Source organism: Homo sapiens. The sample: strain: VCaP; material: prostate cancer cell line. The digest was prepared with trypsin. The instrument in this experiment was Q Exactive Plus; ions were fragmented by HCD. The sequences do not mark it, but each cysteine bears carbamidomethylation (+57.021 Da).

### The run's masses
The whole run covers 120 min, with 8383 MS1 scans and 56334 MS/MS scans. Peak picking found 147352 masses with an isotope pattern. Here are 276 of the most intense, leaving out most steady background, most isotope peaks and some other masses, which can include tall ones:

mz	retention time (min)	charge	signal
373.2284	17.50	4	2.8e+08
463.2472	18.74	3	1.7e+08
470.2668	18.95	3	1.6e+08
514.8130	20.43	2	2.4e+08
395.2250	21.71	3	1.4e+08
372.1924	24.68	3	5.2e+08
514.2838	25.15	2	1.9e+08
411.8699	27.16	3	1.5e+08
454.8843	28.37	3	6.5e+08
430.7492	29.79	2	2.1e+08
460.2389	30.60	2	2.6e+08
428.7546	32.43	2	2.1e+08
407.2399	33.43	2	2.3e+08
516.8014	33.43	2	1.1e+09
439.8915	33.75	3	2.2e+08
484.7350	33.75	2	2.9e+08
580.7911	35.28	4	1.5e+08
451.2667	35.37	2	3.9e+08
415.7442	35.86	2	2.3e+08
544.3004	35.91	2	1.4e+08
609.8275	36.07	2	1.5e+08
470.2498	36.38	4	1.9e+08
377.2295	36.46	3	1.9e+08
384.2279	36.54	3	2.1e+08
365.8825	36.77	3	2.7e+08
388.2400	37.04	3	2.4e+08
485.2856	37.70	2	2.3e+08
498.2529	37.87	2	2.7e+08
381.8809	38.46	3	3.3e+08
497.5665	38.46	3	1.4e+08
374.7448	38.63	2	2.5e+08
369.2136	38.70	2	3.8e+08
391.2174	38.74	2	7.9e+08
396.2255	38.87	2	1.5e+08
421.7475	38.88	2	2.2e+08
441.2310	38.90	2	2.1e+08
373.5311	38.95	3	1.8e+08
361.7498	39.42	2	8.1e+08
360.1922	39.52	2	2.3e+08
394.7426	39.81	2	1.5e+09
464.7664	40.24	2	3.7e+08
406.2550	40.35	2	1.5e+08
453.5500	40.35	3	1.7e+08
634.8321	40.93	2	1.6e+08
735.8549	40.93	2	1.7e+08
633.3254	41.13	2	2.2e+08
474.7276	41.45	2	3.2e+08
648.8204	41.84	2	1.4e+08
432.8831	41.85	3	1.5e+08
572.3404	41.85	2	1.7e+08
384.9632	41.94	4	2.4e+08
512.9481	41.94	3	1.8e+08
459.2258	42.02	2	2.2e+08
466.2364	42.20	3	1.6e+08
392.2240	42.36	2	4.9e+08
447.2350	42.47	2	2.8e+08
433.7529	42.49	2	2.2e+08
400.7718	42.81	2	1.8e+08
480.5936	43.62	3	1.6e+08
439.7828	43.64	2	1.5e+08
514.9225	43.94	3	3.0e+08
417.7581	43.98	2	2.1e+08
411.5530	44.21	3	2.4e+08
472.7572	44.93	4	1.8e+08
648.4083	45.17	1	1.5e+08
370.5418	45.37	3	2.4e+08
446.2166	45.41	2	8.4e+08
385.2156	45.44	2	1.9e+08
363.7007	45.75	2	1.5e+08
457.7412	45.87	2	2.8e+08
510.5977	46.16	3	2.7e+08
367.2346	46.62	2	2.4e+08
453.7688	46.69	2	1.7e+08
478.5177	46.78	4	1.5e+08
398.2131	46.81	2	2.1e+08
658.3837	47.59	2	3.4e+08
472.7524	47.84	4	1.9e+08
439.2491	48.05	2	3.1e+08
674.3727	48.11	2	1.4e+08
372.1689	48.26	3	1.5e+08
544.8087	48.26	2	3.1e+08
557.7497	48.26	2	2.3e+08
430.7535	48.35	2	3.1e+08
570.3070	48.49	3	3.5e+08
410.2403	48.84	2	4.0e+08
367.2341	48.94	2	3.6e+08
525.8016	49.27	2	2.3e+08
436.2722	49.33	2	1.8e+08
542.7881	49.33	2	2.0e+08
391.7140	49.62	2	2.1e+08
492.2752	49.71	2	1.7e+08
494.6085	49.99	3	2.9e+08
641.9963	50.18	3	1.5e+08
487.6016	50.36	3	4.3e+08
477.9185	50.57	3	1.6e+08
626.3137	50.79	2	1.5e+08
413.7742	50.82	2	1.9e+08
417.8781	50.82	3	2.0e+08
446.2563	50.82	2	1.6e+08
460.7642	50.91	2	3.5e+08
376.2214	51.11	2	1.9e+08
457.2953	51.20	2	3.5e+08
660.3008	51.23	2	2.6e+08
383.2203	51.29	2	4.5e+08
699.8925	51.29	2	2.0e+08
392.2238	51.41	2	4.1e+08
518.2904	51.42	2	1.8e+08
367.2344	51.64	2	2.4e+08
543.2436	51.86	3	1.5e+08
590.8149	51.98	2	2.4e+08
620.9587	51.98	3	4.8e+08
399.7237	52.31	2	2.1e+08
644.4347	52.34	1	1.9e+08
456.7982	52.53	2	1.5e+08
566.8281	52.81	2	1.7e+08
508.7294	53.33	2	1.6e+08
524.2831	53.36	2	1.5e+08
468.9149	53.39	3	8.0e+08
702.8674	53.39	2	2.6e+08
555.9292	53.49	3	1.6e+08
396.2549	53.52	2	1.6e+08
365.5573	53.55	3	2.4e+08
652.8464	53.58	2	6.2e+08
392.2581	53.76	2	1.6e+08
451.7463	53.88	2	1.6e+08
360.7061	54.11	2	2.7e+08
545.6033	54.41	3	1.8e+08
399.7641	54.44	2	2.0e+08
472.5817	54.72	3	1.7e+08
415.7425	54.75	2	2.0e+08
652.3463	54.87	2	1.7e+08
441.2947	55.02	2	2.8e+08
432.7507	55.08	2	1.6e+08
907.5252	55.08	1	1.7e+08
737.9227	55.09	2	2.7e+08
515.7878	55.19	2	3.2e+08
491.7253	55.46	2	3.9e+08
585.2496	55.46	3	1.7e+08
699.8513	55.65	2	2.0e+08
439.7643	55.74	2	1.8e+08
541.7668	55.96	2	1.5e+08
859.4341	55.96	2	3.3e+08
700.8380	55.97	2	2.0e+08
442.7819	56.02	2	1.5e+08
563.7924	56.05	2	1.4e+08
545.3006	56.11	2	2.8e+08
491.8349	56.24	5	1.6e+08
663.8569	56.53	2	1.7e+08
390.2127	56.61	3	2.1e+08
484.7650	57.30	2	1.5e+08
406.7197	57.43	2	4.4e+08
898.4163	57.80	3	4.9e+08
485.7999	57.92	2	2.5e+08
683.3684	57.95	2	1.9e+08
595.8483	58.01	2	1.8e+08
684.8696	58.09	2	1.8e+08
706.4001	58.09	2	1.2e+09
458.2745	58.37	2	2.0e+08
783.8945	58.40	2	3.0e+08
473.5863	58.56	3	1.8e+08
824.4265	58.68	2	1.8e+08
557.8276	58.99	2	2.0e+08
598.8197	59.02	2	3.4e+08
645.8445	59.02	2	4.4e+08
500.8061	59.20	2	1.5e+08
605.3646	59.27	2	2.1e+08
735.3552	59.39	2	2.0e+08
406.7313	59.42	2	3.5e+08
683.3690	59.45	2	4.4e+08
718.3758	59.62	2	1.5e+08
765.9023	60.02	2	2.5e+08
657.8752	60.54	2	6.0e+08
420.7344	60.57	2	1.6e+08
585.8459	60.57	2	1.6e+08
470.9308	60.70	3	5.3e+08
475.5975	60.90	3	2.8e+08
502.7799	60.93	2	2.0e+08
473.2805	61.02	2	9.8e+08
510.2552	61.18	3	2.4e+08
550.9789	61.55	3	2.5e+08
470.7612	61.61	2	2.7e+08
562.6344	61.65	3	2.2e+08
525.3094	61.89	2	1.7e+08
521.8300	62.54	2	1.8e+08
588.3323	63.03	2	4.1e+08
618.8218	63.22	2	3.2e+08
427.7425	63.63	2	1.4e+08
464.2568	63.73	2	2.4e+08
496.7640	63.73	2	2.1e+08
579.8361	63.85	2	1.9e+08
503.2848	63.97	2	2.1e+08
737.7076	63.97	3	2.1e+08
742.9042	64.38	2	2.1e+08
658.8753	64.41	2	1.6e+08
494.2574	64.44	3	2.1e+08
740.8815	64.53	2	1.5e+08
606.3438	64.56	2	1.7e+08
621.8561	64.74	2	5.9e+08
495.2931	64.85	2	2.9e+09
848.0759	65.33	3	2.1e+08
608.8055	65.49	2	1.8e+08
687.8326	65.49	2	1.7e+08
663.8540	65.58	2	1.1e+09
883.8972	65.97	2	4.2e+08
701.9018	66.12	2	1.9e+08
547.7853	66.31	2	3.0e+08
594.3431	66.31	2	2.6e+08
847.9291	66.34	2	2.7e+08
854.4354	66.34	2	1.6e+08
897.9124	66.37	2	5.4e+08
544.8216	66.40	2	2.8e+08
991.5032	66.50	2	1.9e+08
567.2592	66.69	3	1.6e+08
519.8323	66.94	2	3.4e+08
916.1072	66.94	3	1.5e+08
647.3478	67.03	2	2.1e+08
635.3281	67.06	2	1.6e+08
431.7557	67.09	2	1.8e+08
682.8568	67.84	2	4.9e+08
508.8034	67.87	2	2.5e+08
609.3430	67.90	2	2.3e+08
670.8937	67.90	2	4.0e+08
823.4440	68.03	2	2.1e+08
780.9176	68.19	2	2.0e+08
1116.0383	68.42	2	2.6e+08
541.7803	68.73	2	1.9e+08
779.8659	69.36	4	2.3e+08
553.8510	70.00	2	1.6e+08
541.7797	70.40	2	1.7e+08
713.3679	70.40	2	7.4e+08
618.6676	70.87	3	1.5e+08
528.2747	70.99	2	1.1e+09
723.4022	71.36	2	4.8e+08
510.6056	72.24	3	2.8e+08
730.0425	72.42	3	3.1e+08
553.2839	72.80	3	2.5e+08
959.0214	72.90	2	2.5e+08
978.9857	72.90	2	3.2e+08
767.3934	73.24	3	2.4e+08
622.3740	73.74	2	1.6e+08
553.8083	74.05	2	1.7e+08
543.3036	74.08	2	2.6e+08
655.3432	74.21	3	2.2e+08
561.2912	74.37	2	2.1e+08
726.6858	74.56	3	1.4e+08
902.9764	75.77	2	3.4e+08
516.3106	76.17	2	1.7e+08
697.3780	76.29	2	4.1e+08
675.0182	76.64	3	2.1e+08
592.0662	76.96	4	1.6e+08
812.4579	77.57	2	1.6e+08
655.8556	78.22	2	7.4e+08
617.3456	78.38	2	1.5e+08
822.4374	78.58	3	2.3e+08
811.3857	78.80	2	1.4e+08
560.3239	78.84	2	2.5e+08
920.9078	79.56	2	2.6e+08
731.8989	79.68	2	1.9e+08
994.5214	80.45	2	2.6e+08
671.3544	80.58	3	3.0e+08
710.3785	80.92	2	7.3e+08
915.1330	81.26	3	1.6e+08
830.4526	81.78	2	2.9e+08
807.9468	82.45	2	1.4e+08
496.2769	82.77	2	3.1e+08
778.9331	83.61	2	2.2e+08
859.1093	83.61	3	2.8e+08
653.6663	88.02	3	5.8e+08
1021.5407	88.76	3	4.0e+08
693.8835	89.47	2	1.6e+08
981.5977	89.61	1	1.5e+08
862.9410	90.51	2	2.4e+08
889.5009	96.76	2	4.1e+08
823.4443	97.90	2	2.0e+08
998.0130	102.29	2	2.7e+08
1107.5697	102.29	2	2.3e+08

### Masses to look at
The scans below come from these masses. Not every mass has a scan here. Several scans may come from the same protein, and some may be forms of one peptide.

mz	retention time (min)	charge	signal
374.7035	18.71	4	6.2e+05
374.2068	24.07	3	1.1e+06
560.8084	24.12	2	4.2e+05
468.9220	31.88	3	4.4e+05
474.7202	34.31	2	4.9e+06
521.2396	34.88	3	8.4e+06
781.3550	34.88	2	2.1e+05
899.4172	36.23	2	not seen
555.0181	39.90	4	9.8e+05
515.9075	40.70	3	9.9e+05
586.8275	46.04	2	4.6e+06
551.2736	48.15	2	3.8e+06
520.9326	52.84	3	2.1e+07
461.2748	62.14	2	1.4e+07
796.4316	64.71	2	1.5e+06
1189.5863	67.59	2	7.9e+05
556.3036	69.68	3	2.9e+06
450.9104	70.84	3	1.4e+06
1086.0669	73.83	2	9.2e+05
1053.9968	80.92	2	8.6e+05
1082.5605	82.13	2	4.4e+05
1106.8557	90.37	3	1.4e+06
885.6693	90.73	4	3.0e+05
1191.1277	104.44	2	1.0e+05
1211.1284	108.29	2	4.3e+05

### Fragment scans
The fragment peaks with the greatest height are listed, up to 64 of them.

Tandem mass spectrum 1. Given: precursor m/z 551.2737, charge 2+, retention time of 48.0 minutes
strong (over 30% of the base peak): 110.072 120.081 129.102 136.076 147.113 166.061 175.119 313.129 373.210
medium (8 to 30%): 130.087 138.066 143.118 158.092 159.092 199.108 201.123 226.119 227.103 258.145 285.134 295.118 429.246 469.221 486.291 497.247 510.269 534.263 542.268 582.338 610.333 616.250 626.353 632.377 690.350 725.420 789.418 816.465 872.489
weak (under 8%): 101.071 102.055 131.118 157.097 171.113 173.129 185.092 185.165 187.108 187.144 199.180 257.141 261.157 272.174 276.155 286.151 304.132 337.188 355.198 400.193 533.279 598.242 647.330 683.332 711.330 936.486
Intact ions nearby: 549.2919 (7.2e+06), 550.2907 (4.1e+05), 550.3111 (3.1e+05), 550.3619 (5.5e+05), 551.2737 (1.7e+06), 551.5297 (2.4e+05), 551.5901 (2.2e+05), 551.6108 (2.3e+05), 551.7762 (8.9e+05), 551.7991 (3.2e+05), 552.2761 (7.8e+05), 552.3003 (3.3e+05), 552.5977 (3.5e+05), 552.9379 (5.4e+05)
Sequence: (fo)-HFVGM(ox)LPEK
Probability correct: 0.90
Fragment annotation: immonium E 102.055, immonium H 110.072, immonium F 120.081, y1-18 129.102, y1-17 130.087, a1 138.066, y1 147.113, int VG 157.097, b1 166.061, int PE-28 199.108, int PE 227.103, y2-18 258.145, y2 276.155, a2 285.134, b2-18 295.118, int VGM(ox) 304.132, b2 313.129, y3-18 355.198, y3 373.210, b4 469.221, y4 486.291, parent-18^2 542.268, b5-18 598.242, b5 616.250, y6-64 626.353, y6 690.350, b6-18 711.330, y7-64 725.420, y7 789.418, y8-64 872.489, y8 936.486

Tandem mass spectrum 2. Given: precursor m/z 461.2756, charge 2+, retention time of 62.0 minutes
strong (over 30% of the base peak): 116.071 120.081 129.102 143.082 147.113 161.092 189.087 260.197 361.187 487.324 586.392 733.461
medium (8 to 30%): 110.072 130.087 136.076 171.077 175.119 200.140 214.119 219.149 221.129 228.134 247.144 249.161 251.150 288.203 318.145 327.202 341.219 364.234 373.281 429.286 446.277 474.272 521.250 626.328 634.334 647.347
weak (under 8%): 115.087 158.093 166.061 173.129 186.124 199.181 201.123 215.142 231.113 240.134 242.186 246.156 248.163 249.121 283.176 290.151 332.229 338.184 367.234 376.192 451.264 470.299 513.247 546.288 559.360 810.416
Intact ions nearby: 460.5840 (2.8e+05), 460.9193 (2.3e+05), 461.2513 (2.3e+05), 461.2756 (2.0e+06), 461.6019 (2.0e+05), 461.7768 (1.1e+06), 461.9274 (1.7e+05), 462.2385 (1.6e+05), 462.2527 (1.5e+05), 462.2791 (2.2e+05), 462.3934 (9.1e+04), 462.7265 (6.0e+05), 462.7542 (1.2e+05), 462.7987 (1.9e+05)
Sequence: STFVNILK
Probability correct: 0.99
Fragment annotation: immonium F 120.081, y1-18 129.102, y1-17 130.087, y1 147.113, a2 161.092, b2-18 171.077, int VN-28 186.124, b2 189.087, int NI-28 200.140, int VN 214.119, int FV-28 219.149, int NI 228.134, y2-18 242.186, int FV 247.144, y2 260.197, b3-18 318.145, int VNI 327.202, int NIL 341.219, int FVN 361.187, y6^2 367.234, y3 373.281, y4-17 470.299, int FVNI 474.272, y4 487.324, y5 586.392, y6 733.461

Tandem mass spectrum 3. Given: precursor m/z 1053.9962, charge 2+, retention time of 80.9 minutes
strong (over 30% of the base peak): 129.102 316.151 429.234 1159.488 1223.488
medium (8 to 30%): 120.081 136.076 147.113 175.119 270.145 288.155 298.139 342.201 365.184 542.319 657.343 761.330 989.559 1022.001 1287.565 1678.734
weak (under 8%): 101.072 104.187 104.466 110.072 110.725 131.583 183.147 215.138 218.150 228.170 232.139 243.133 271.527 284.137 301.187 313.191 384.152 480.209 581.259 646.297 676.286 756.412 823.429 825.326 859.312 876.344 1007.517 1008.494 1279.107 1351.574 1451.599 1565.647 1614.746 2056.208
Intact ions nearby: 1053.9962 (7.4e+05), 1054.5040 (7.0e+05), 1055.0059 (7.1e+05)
Sequence: (fo)-SSILLDVKPWDDETDM(ox)AK
Probability correct: 0.90
Fragment annotation: y1-18 129.102, y1 147.113, y2 218.150, int VK 228.170, int PW 284.137, a3 288.155, b3-18 298.139, y3-64 301.187, b3 316.151, int LLD 342.201, y3 365.184, b4 429.234, y4 480.209, b5 542.319, y5 581.259, b6 657.343, y11^2 676.286, b7 756.412, y7-64 761.330, y7 825.326, parent-64^2 1022.001, y10-64 1159.488, y10 1223.488, y11 1351.574

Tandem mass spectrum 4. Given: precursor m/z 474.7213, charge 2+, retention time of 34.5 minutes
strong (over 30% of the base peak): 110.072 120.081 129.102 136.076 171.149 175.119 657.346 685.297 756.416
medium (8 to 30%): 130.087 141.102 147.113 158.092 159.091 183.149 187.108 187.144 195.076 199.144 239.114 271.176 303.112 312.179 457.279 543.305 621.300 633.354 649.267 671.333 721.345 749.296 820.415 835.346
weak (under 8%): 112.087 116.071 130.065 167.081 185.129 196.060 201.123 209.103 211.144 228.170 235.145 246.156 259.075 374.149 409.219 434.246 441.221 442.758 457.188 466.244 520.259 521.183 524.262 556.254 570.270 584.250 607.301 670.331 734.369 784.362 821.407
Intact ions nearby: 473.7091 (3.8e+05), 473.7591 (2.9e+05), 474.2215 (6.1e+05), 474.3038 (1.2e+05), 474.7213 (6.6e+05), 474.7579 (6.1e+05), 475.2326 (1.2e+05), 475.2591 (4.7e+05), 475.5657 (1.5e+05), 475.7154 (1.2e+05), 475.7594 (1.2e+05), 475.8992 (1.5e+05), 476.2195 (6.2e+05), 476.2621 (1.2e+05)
Sequence: YNVMEHR
Probability correct: 0.90
Fragment annotation: immonium H 110.072, immonium R-17 112.087, immonium Y 136.076, y1-17 158.092, y1 175.119, y2 312.179, y3 441.221, y5 671.333

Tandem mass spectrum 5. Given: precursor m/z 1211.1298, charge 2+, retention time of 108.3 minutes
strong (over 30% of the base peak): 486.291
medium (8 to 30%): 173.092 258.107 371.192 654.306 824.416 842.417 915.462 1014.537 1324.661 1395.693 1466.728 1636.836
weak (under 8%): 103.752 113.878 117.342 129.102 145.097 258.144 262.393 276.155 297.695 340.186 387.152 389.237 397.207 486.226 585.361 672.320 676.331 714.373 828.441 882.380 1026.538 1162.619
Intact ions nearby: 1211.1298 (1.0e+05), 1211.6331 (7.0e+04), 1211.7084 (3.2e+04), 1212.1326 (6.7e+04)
Sequence: TALEQELGLAAYFVSNEVPLEK
Probability correct: 0.99
Fragment annotation: y1-18 129.102, a2 145.097, b2 173.092, int EQ 258.107, y2-18 258.144, y2 276.155, int PLE 340.186, int LEQ 371.192, y3 389.237, b4-18 397.207, y4 486.291, y5 585.361, b6-18 654.306, b6 672.320, b8-18 824.416, y7 828.441, b8 842.417, y8 915.462, y9 1014.537, b10 1026.538, y11 1324.661, y12 1395.693, y13 1466.728, y15 1636.836

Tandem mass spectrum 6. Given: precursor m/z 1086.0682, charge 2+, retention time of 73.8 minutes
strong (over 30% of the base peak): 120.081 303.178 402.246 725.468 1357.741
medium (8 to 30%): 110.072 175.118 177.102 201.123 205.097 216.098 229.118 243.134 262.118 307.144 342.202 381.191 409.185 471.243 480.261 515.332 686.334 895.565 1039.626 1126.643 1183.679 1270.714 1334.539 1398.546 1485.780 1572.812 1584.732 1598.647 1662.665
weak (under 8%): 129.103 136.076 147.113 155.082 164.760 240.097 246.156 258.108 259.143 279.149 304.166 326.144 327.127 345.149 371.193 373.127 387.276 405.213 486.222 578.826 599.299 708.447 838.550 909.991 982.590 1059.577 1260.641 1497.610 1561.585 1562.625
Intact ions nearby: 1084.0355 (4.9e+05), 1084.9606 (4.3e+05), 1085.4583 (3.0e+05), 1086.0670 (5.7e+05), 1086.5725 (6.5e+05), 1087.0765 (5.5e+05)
Sequence: DLIEQSQSSGSGSGLPLLVQR
Probability correct: 0.99
Fragment annotation: y1 175.118, a2 201.123, int QS 216.098, b2 229.118, int EQ-18 240.097, int IE 243.134, int EQ 258.108, y2 303.178, b3 342.202, int IEQ 371.193, y3 402.246, b4 471.243, y4 515.332, b5 599.299, b6 686.334, y6-17 708.447, y6 725.468, y7 838.550, y8 895.565, y9 982.590, y10 1039.626, y11 1126.643, y12 1183.679, y13 1270.714, y14 1357.741, y15 1485.780, y16 1572.812

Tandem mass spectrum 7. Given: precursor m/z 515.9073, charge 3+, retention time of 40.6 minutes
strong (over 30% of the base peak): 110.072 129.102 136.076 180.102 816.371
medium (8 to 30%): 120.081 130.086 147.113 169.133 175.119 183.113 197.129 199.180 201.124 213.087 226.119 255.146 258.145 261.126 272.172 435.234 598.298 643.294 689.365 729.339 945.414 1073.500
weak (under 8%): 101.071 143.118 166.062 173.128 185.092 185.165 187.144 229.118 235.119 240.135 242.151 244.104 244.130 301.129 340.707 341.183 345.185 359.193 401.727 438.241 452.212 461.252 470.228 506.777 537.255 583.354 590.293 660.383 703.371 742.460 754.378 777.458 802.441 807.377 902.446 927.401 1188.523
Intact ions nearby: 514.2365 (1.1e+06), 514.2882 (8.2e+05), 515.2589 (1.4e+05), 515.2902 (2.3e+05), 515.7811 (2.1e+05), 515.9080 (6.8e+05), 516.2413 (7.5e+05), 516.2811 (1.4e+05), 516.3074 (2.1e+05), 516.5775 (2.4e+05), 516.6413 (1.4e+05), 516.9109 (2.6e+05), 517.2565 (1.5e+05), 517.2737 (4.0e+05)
Sequence: LM(ox)PDKESMYYPR
Probability correct: 0.99
Fragment annotation: immonium Y 136.076, y1 175.119, b2-64 197.129, y2-17 255.146, b2 261.126, y2 272.172, int PDK 341.183, y3 435.234, int PDKE 470.228, y8^2 537.255, y4 598.298, y10^2 643.294, y5 729.339, y6 816.371, y7-18 927.401, y7 945.414, y8 1073.500

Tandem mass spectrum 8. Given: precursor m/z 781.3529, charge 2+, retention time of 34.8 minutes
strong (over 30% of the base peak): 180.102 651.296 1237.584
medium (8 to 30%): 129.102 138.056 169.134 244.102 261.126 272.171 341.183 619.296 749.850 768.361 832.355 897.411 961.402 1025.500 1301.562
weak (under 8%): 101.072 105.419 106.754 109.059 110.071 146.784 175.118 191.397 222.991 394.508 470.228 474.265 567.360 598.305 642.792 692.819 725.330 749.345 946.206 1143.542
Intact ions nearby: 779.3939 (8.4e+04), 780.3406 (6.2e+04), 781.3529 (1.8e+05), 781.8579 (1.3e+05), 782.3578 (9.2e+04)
Against scan 7, the neutral mass is about 15.99 Da heavier. Recurring here: scan 7's b2, y1, y2 and y4. Moved by the same mass, divided by the ion's charge: that scan's y6 to 832.355, y7 to 961.402, y10^2 to 651.296.
Sequence: LM(ox)PDKESM(ox)YYPR
Probability correct: 0.99
Fragment annotation: y1 175.118, b2 261.126, y2 272.171, int PDK 341.183, y4 598.305, y10-64^2 619.296, y10-17^2 642.792, y10^2 651.296, y6-64 768.361, y6 832.355, y7-64 897.411, y7 961.402, y8-64 1025.500, y10-64 1237.584, y10 1301.562

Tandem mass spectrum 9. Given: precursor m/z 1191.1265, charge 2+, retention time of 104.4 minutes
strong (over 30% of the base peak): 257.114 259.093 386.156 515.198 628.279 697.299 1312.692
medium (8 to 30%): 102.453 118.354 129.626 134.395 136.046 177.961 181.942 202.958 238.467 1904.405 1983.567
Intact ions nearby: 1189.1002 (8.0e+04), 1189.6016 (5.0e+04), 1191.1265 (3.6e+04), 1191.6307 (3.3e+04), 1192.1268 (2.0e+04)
Sequence: (fo)-EVEEISLLQPQVEESVLNLGK
Probability correct: 0.40
Fragment annotation: b2 257.114, int EE 259.093, b3 386.156, b4 515.198, b5 628.279, b6-18 697.299, y12 1312.692

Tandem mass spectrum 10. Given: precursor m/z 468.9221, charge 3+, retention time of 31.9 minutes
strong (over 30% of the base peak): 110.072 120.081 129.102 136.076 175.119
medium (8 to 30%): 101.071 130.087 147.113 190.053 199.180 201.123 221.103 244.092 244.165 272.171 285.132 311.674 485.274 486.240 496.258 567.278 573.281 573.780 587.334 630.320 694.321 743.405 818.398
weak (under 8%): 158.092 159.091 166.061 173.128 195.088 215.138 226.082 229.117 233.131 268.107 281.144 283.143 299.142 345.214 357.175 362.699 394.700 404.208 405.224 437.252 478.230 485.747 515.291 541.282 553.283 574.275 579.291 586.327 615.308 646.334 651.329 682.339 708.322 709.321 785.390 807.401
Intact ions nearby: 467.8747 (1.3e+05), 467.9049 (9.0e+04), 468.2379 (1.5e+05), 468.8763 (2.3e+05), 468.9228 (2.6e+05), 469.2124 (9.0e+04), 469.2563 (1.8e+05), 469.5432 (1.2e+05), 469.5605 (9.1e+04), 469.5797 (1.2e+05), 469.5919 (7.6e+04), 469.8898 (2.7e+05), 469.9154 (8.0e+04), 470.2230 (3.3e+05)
Sequence: LKQDILDEM(ox)RK
Probability correct: 0.99
Fragment annotation: immonium Q 101.071, y1-18 129.102, y1-17 130.087, y1 147.113, y4-18^2 281.144, y6^2 404.208, b7-17^2 405.224, b4 485.274, y4-64 515.291, y9-18^2 573.281, y9-17^2 573.780, y4 579.291, y5-64 630.320, y10^2 646.334, y5 694.321, y6-64 743.405, y6 807.401

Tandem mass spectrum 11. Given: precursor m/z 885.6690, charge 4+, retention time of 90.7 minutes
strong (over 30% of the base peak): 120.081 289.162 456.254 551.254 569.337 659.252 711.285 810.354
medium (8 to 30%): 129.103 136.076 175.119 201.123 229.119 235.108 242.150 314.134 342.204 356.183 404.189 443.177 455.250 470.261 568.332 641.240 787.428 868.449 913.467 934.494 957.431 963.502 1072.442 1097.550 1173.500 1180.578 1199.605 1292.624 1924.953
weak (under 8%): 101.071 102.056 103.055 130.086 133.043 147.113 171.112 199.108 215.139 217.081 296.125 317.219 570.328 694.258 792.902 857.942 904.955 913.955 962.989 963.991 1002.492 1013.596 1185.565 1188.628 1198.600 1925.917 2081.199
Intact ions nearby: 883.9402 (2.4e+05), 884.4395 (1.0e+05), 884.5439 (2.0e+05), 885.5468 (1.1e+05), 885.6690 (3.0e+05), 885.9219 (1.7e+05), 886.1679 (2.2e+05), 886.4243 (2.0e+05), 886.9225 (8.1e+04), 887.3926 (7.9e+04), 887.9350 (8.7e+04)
Sequence: DLIQVVHEYTKEELQVPTDETDFVCFDGGR
Probability correct: 0.99
Fragment annotation: immonium Q 101.071, immonium E 102.056, immonium F 120.081, immonium C(cam) 133.043, immonium Y 136.076, int PT-28 171.112, y1 175.119, int PT 199.108, a2 201.123, int TD 217.081, b2 229.119, int IQ 242.150, y3 289.162, int PTD-18 296.125, int PTD 314.134, b3 342.204, y4 404.189, int PTDE 443.177, b4 470.261, y5 551.254, b5 569.337, int PTDETD 659.252, y6-17 694.258, y6 711.285, b13^2 792.902, y7 810.354, b15-17^2 904.955, b15^2 913.467, b8 934.494, y8 957.431, b16^2 962.989, y9 1072.442, b9 1097.550, y10 1173.500, b10-18 1180.578, b10 1198.600

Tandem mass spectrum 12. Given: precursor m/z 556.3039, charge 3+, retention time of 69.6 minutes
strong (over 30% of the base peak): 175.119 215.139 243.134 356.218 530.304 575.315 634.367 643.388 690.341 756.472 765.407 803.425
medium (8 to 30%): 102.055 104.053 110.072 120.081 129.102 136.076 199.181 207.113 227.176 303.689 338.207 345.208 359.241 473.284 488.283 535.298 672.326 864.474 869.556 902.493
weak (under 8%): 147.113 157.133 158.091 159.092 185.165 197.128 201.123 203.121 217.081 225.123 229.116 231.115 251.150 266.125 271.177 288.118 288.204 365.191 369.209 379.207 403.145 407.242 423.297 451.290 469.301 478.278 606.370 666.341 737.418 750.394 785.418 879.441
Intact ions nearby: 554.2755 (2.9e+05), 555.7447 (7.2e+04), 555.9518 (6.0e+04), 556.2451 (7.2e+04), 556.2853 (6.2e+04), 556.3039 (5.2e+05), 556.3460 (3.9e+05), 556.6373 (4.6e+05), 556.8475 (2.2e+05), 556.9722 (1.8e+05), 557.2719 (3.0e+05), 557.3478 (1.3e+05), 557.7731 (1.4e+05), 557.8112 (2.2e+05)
Sequence: GVLHQVMVLDSEALR
Probability correct: 0.99
Fragment annotation: immonium E 102.055, immonium M 104.053, immonium H 110.072, a2 129.102, y1-17 158.091, y1 175.119, int LD-28 201.123, int VM-28 203.121, int SE 217.081, int LD 229.116, int VM 231.115, int LH 251.150, int HQ 266.125, y2-17 271.177, int SEA 288.118, y2 288.204, y3 359.241, int HQV 365.191, int LHQ 379.207, int DSEA 403.145, b4 407.242, int VLHQ 478.278, y4 488.283, b5 535.298, y5 575.315, a6 606.370, b6 634.367, y6-18 672.326, y6 690.341, b7 765.407, y7-18 785.418, y7 803.425, b8 864.474, y8 902.493
Probable second peptide in the scan: ELLIIGGVAAR/2 at m/z 556.35, with b2 243.134, b3 356.218, b4 469.301, y5 473.284, y6 530.304, y7 643.388, y8 756.472, y9 869.556

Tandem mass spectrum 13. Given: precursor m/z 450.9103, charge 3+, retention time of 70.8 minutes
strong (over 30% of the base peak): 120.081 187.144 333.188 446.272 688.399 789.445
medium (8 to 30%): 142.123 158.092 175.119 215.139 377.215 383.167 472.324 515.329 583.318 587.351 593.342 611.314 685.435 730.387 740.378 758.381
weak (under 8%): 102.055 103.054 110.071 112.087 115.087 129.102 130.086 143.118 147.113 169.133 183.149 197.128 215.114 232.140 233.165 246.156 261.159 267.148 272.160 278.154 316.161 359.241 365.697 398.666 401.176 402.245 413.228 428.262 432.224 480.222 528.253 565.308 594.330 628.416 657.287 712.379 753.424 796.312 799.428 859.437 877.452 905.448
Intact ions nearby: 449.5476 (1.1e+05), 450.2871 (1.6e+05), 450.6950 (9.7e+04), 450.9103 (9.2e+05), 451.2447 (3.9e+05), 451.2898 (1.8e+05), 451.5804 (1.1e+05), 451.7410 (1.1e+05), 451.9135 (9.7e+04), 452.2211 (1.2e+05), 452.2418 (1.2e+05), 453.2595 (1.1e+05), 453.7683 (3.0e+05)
Sequence: EDRPLFFLTGR
Probability correct: 0.99
Fragment annotation: a1 102.055, immonium R-17 112.087, immonium F 120.081, y1-17 158.092, y1 175.119, int LT-28 187.144, int LT-18 197.128, y2-17 215.114, int LT 215.139, y2 232.140, int LF-28 233.165, int LF 261.159, int LTG 272.160, y3-17 316.161, y3 333.188, b3-18 383.167, b3 401.176, y4-18 428.262, y4 446.272, b4-18 480.222, a5 583.318, y5 593.342, b5 611.314, a6 730.387, b6-18 740.378, b6 758.381, a7 877.452, b7 905.448

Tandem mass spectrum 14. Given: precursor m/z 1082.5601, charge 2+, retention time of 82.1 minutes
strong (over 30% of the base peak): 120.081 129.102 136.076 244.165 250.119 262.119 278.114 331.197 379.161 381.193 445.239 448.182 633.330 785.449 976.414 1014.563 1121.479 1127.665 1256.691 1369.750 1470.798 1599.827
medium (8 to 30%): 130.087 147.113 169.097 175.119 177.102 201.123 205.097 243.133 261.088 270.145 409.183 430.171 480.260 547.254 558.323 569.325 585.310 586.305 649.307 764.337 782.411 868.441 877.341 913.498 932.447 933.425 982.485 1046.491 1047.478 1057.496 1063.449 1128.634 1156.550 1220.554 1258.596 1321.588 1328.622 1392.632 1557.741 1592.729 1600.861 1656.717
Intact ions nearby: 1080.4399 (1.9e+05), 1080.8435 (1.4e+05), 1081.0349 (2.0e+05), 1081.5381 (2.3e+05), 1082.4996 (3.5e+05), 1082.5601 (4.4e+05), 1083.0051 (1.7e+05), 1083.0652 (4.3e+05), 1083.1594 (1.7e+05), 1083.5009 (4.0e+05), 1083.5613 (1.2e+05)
Sequence: NYTSVETLEITQNLLNSPK
Probability correct: 0.99
Fragment annotation: y1-18 129.102, y1-17 130.087, immonium Y 136.076, y1 147.113, int LE 243.133, y2 244.165, a2 250.119, b2-17 261.088, b2 278.114, y3 331.197, b3 379.161, y4 445.239, b4-18 448.182, b5-18 547.254, y5 558.323, y7 785.449, y8 913.498, y9 1014.563, y11 1256.691, y12 1369.750, y13 1470.798

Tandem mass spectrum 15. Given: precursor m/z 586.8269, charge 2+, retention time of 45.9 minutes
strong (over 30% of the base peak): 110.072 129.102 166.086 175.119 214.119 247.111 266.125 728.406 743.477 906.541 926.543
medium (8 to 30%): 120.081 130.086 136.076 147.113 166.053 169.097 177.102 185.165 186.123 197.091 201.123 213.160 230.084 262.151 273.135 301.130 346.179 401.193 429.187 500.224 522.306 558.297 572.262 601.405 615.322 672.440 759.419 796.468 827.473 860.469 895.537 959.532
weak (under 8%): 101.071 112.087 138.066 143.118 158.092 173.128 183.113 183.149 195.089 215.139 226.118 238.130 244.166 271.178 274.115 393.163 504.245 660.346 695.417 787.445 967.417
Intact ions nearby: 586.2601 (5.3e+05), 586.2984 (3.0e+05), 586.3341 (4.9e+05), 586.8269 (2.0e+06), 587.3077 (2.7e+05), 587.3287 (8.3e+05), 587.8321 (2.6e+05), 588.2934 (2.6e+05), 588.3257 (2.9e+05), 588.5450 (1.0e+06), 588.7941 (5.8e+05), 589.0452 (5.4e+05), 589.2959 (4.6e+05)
Sequence: VM(ox)VVLGPQTGR
Probability correct: 0.99
Fragment annotation: immonium Q 101.071, immonium R-17 112.087, y1-17 158.092, y1 175.119, b2-64 183.113, b2 247.111, b3 346.179, y5 558.297, y6 615.322, y7 728.406, y8 827.473, y9 926.543

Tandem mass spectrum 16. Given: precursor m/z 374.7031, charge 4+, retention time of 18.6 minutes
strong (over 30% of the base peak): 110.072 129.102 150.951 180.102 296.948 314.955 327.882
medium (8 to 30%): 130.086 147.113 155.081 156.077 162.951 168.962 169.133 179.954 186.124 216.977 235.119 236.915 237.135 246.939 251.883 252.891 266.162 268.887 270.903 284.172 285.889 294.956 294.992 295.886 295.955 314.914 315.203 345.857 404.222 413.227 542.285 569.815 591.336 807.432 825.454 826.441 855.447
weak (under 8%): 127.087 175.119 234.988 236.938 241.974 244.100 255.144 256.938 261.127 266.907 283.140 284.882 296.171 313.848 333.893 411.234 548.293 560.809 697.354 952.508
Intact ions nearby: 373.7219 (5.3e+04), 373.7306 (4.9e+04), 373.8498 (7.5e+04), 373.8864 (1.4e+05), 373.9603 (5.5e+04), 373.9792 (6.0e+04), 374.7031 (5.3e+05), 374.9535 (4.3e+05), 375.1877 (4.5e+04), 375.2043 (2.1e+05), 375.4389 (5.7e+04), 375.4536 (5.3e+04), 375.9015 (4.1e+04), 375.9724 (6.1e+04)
Sequence: IM(ox)PGAGKPHAHVHK
Probability correct: 0.90
Fragment annotation: immonium H 110.072, y1-18 129.102, y1-17 130.086, y1 147.113, b2 261.127, y2-18 266.162, y2 284.172, y5^2 296.171, y7^2 413.227, y11^2 569.815, y5 591.336, y7 825.454

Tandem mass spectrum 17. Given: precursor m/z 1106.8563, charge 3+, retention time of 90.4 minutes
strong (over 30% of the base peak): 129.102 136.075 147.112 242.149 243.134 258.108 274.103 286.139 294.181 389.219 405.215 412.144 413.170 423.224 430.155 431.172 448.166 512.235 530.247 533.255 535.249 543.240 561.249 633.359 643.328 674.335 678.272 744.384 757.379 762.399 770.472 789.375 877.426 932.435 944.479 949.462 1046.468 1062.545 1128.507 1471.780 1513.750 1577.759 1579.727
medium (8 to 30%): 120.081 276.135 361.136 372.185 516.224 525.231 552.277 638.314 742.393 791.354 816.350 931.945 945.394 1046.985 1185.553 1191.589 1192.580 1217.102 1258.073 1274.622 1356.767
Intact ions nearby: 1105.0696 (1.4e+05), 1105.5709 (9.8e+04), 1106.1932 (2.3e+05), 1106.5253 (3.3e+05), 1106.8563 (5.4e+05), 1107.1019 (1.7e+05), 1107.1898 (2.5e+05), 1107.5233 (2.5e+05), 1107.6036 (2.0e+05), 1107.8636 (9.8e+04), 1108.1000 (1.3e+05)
Sequence: SSTGDIIQFIYGGDGLDPAAM(ox)EGKDEPLEFK picked at isotope +2
Probability correct: 0.98
Fragment annotation: immonium F 120.081, y1-18 129.102, immonium Y 136.075, y1 147.112, int IQ 242.149, int LE 243.134, b3-18 258.108, int TGD 274.103, int QF 276.135, int GDI 286.139, y2 294.181, int STGD 361.136, int IQF 389.219, y3-18 405.215, y3 423.224, b5-18 430.155, b5 448.166, a6 533.255, b6-18 543.240, int QFIY 552.277, b6 561.249, y5 633.359, b7 674.335, y6-18 744.384, y14-64^2 757.379, y6 762.399, y14^2 789.375, y7 877.426, y17^2 931.945, b9-17 932.435, b9 949.462, y20^2 1046.468, b10 1062.545, y10 1191.589, y23^2 1258.073, y11-64 1274.622, y14-64 1513.750, y14 1577.759

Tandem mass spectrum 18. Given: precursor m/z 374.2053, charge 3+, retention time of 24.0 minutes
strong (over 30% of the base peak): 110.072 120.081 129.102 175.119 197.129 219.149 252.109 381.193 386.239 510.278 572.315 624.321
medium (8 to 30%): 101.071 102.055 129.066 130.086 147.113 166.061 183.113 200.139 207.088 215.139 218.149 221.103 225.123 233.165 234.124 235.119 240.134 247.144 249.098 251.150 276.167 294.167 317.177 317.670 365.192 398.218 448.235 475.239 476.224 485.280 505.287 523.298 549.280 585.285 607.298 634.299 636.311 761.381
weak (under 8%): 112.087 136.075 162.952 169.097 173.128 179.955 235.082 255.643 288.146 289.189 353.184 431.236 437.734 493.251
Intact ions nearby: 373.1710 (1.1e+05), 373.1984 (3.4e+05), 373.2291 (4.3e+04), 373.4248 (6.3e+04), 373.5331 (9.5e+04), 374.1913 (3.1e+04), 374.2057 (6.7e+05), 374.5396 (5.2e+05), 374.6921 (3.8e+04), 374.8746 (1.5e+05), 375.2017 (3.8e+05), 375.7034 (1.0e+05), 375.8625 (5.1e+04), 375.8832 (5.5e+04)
Sequence: VFIHNPHTR
Probability correct: 0.99
Fragment annotation: immonium H 110.072, immonium R-17 112.087, immonium F 120.081, y1 175.119, a2 219.149, b2 247.144, y4^2 255.643, y2 276.167, int IHN 365.192, y6^2 381.193, int FIH 398.218, y7^2 437.734, y4-17 493.251, y4 510.278, y5-17 607.298, y5 624.321, y6 761.381

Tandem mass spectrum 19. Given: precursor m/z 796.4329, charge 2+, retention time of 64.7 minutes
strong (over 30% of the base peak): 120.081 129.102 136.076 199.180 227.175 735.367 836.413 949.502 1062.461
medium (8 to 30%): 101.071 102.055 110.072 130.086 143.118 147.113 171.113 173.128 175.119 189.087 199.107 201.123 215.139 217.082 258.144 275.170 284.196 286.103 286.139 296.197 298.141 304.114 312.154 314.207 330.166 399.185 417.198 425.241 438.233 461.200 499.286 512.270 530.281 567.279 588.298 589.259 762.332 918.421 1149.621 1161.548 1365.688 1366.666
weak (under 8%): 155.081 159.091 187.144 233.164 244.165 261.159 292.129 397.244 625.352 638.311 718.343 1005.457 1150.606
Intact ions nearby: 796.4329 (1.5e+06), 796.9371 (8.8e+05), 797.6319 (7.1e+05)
Sequence: ILSESLLTPAEYQK
Probability correct: 0.99
Fragment annotation: immonium Q 101.071, immonium E 102.055, y1-18 129.102, y1-17 130.086, immonium Y 136.076, y1 147.113, int TP-28 171.113, int LS-28 173.128, int LT-28 187.144, int SE-28 189.087, int TP 199.107, a2 199.180, int LS 201.123, int LT 215.139, int SE 217.082, b2 227.175, y2-17 258.144, y2 275.170, int SES-18 286.103, int YQ 292.129, b3-18 296.197, int PAE 298.141, int SES 304.114, int LSE-18 312.154, b3 314.207, int LSE 330.166, int TPAE 399.185, int LSES 417.198, b4-18 425.241, y3 438.233, int PAEY 461.200, b5-18 512.270, b5 530.281, y4 567.279, int PAEYQ 589.259, b6-18 625.352, y5 638.311, y6-17 718.343, y6 735.367, y7 836.413, y8 949.502, y10 1149.621, y12 1365.688

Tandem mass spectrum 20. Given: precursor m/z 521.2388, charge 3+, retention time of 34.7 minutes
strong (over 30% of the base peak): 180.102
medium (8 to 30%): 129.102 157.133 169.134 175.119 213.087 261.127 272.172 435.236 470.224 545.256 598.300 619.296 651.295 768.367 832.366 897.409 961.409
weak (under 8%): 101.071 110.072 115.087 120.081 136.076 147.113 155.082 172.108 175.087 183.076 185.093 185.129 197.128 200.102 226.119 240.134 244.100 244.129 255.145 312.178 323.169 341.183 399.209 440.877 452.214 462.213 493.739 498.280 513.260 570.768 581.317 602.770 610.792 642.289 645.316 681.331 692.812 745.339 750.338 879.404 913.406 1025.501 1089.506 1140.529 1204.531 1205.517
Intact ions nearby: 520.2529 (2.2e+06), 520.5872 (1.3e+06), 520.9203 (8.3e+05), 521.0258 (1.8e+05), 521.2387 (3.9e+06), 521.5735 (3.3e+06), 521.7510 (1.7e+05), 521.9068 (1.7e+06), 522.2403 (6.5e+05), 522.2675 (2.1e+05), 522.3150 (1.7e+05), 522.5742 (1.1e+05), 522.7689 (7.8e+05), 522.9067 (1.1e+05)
The same neutral mass as scan 8, in a different charge state and at about the same time. The peaks in common include scan 8's b2, y1, y2, y4, y6, y7 and y10^2.
Sequence: LM(ox)PDKESM(ox)YYPR
Probability correct: 0.99
Fragment annotation: immonium Y 136.076, y1 175.119, b2-64 197.128, y2-17 255.145, b2 261.127, y2 272.172, int PDK 341.183, y3 435.236, int PDKE 470.224, y8-64^2 513.260, y8^2 545.256, y9-64^2 570.768, y4 598.300, y9^2 602.770, y10-64^2 619.296, y10-18^2 642.289, y10^2 651.295, y5-64 681.331, y5 745.339, y6-64 768.367, y6 832.366, y7-64 897.409, y7 961.409, y8-64 1025.501, y8 1089.506, y9-64 1140.529, y9 1204.531

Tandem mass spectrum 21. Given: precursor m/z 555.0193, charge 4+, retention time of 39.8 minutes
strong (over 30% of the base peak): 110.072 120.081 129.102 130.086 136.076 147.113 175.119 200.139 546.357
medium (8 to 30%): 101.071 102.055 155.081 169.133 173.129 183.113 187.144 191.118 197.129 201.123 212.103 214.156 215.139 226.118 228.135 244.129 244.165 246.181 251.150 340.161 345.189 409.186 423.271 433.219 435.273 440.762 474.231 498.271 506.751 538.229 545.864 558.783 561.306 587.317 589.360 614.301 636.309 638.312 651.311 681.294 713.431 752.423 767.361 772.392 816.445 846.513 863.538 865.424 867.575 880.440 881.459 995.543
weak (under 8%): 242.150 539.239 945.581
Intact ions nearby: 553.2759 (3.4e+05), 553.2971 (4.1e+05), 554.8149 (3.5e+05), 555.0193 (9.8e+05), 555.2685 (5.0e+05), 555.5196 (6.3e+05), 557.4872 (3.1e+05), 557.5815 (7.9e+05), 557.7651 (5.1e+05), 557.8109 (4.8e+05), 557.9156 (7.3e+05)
Sequence: SKEHHFVFSQPGGQLESM(ox)R
Probability correct: 0.90
Fragment annotation: immonium Q 101.071, immonium E 102.055, immonium H 110.072, immonium F 120.081, y1 175.119, int PGG 212.103, int QPGG 340.161, y3-64 345.189, y3 409.186, b7^2 433.219, y4-64 474.231, b8^2 506.751, y4 538.229, y5-64 587.317, b10^2 614.301, y5 651.311, y7-64 772.392, b7 865.424

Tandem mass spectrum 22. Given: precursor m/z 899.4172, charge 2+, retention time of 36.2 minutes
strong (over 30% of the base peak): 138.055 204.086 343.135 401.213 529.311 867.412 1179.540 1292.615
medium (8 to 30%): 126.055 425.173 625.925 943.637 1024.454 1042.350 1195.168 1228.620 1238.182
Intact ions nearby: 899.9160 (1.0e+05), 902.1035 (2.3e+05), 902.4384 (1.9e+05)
Sequence: NGGNVLQM(ox)M(ox)YEKPER
Probability correct: 0.60
Fragment annotation: b4 343.135, y3 401.213, b5-17 425.173, y4 529.311, parent-64^2 867.412, y9-64 1179.540

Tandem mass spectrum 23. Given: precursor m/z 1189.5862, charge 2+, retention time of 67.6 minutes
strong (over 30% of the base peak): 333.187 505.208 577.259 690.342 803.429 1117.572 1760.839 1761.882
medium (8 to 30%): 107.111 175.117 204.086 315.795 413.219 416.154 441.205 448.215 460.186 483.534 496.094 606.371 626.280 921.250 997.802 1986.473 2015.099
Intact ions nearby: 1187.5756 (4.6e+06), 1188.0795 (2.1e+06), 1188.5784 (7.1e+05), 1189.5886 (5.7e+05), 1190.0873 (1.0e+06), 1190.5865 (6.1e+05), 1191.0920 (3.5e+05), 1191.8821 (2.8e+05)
Sequence: AGSAM(ox)AIGGGGGSGTLGSGLLLEDSAR
Probability correct: 0.90
Fragment annotation: y1 175.117, y3 333.187, b5-18 416.154, y4 448.215, b6 505.208, y5 577.259, y6 690.342, y7 803.429, y11 1117.572

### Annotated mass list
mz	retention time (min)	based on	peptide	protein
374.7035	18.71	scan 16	IM(ox)PGAGKPHAHVHK	INPP5A
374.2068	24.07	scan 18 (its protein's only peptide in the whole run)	VFIHNPHTR	BBS2 (rests on one peptide)
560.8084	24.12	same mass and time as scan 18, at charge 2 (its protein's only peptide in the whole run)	VFIHNPHTR	BBS2 (rests on one peptide)
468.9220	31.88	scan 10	LKQDILDEM(ox)RK	ENAH
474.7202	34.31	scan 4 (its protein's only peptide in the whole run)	YNVMEHR	MIPOL1 (rests on one peptide)
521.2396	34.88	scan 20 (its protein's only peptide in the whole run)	LM(ox)PDKESM(ox)YYPR	GDAP1 (rests on one peptide)
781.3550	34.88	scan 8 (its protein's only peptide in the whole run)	LM(ox)PDKESM(ox)YYPR	GDAP1 (rests on one peptide)
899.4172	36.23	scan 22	NGGNVLQM(ox)M(ox)YEKPER (uncertain)	DCK, if the peptide is right
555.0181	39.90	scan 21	SKEHHFVFSQPGGQLESM(ox)R	GREB1
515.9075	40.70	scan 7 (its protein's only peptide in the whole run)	LM(ox)PDKESMYYPR	GDAP1 (rests on one peptide)
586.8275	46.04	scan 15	VM(ox)VVLGPQTGR	GPKOW
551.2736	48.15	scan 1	(fo)-HFVGM(ox)LPEK	DSTN
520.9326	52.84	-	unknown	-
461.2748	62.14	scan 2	STFVNILK	DCK
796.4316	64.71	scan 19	ILSESLLTPAEYQK	GREB1
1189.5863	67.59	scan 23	AGSAM(ox)AIGGGGGSGTLGSGLLLEDSAR	FOXO3
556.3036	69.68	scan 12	GVLHQVMVLDSEALR	DNAJC11
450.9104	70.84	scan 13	EDRPLFFLTGR	GREB1
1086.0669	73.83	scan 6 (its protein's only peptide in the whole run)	DLIEQSQSSGSGSGLPLLVQR	BMPR1B (rests on one peptide)
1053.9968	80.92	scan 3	(fo)-SSILLDVKPWDDETDM(ox)AK	EEF1B2
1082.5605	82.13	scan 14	NYTSVETLEITQNLLNSPK	GREB1
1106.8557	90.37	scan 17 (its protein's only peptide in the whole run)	SSTGDIIQFIYGGDGLDPAAM(ox)EGKDEPLEFK picked at isotope +2	POLR3A (rests on one peptide)
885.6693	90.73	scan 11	DLIQVVHEYTKEELQVPTDETDFVCFDGGR	MIA3
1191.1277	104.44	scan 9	(fo)-EVEEISLLQPQVEESVLNLGK (only a guess)	NOP56, if the peptide is right
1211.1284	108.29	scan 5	TALEQELGLAAYFVSNEVPLEK	GREB1

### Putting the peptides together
- Scans 5, 13, 14, 19 and 21: 5 peptides of Protein GREB1 (GREB1, Q4ZG55). These scans cover residues 572-585, 922-940, 1059-1080, 1512-1530 and 1937-1947 of its 1949 residues.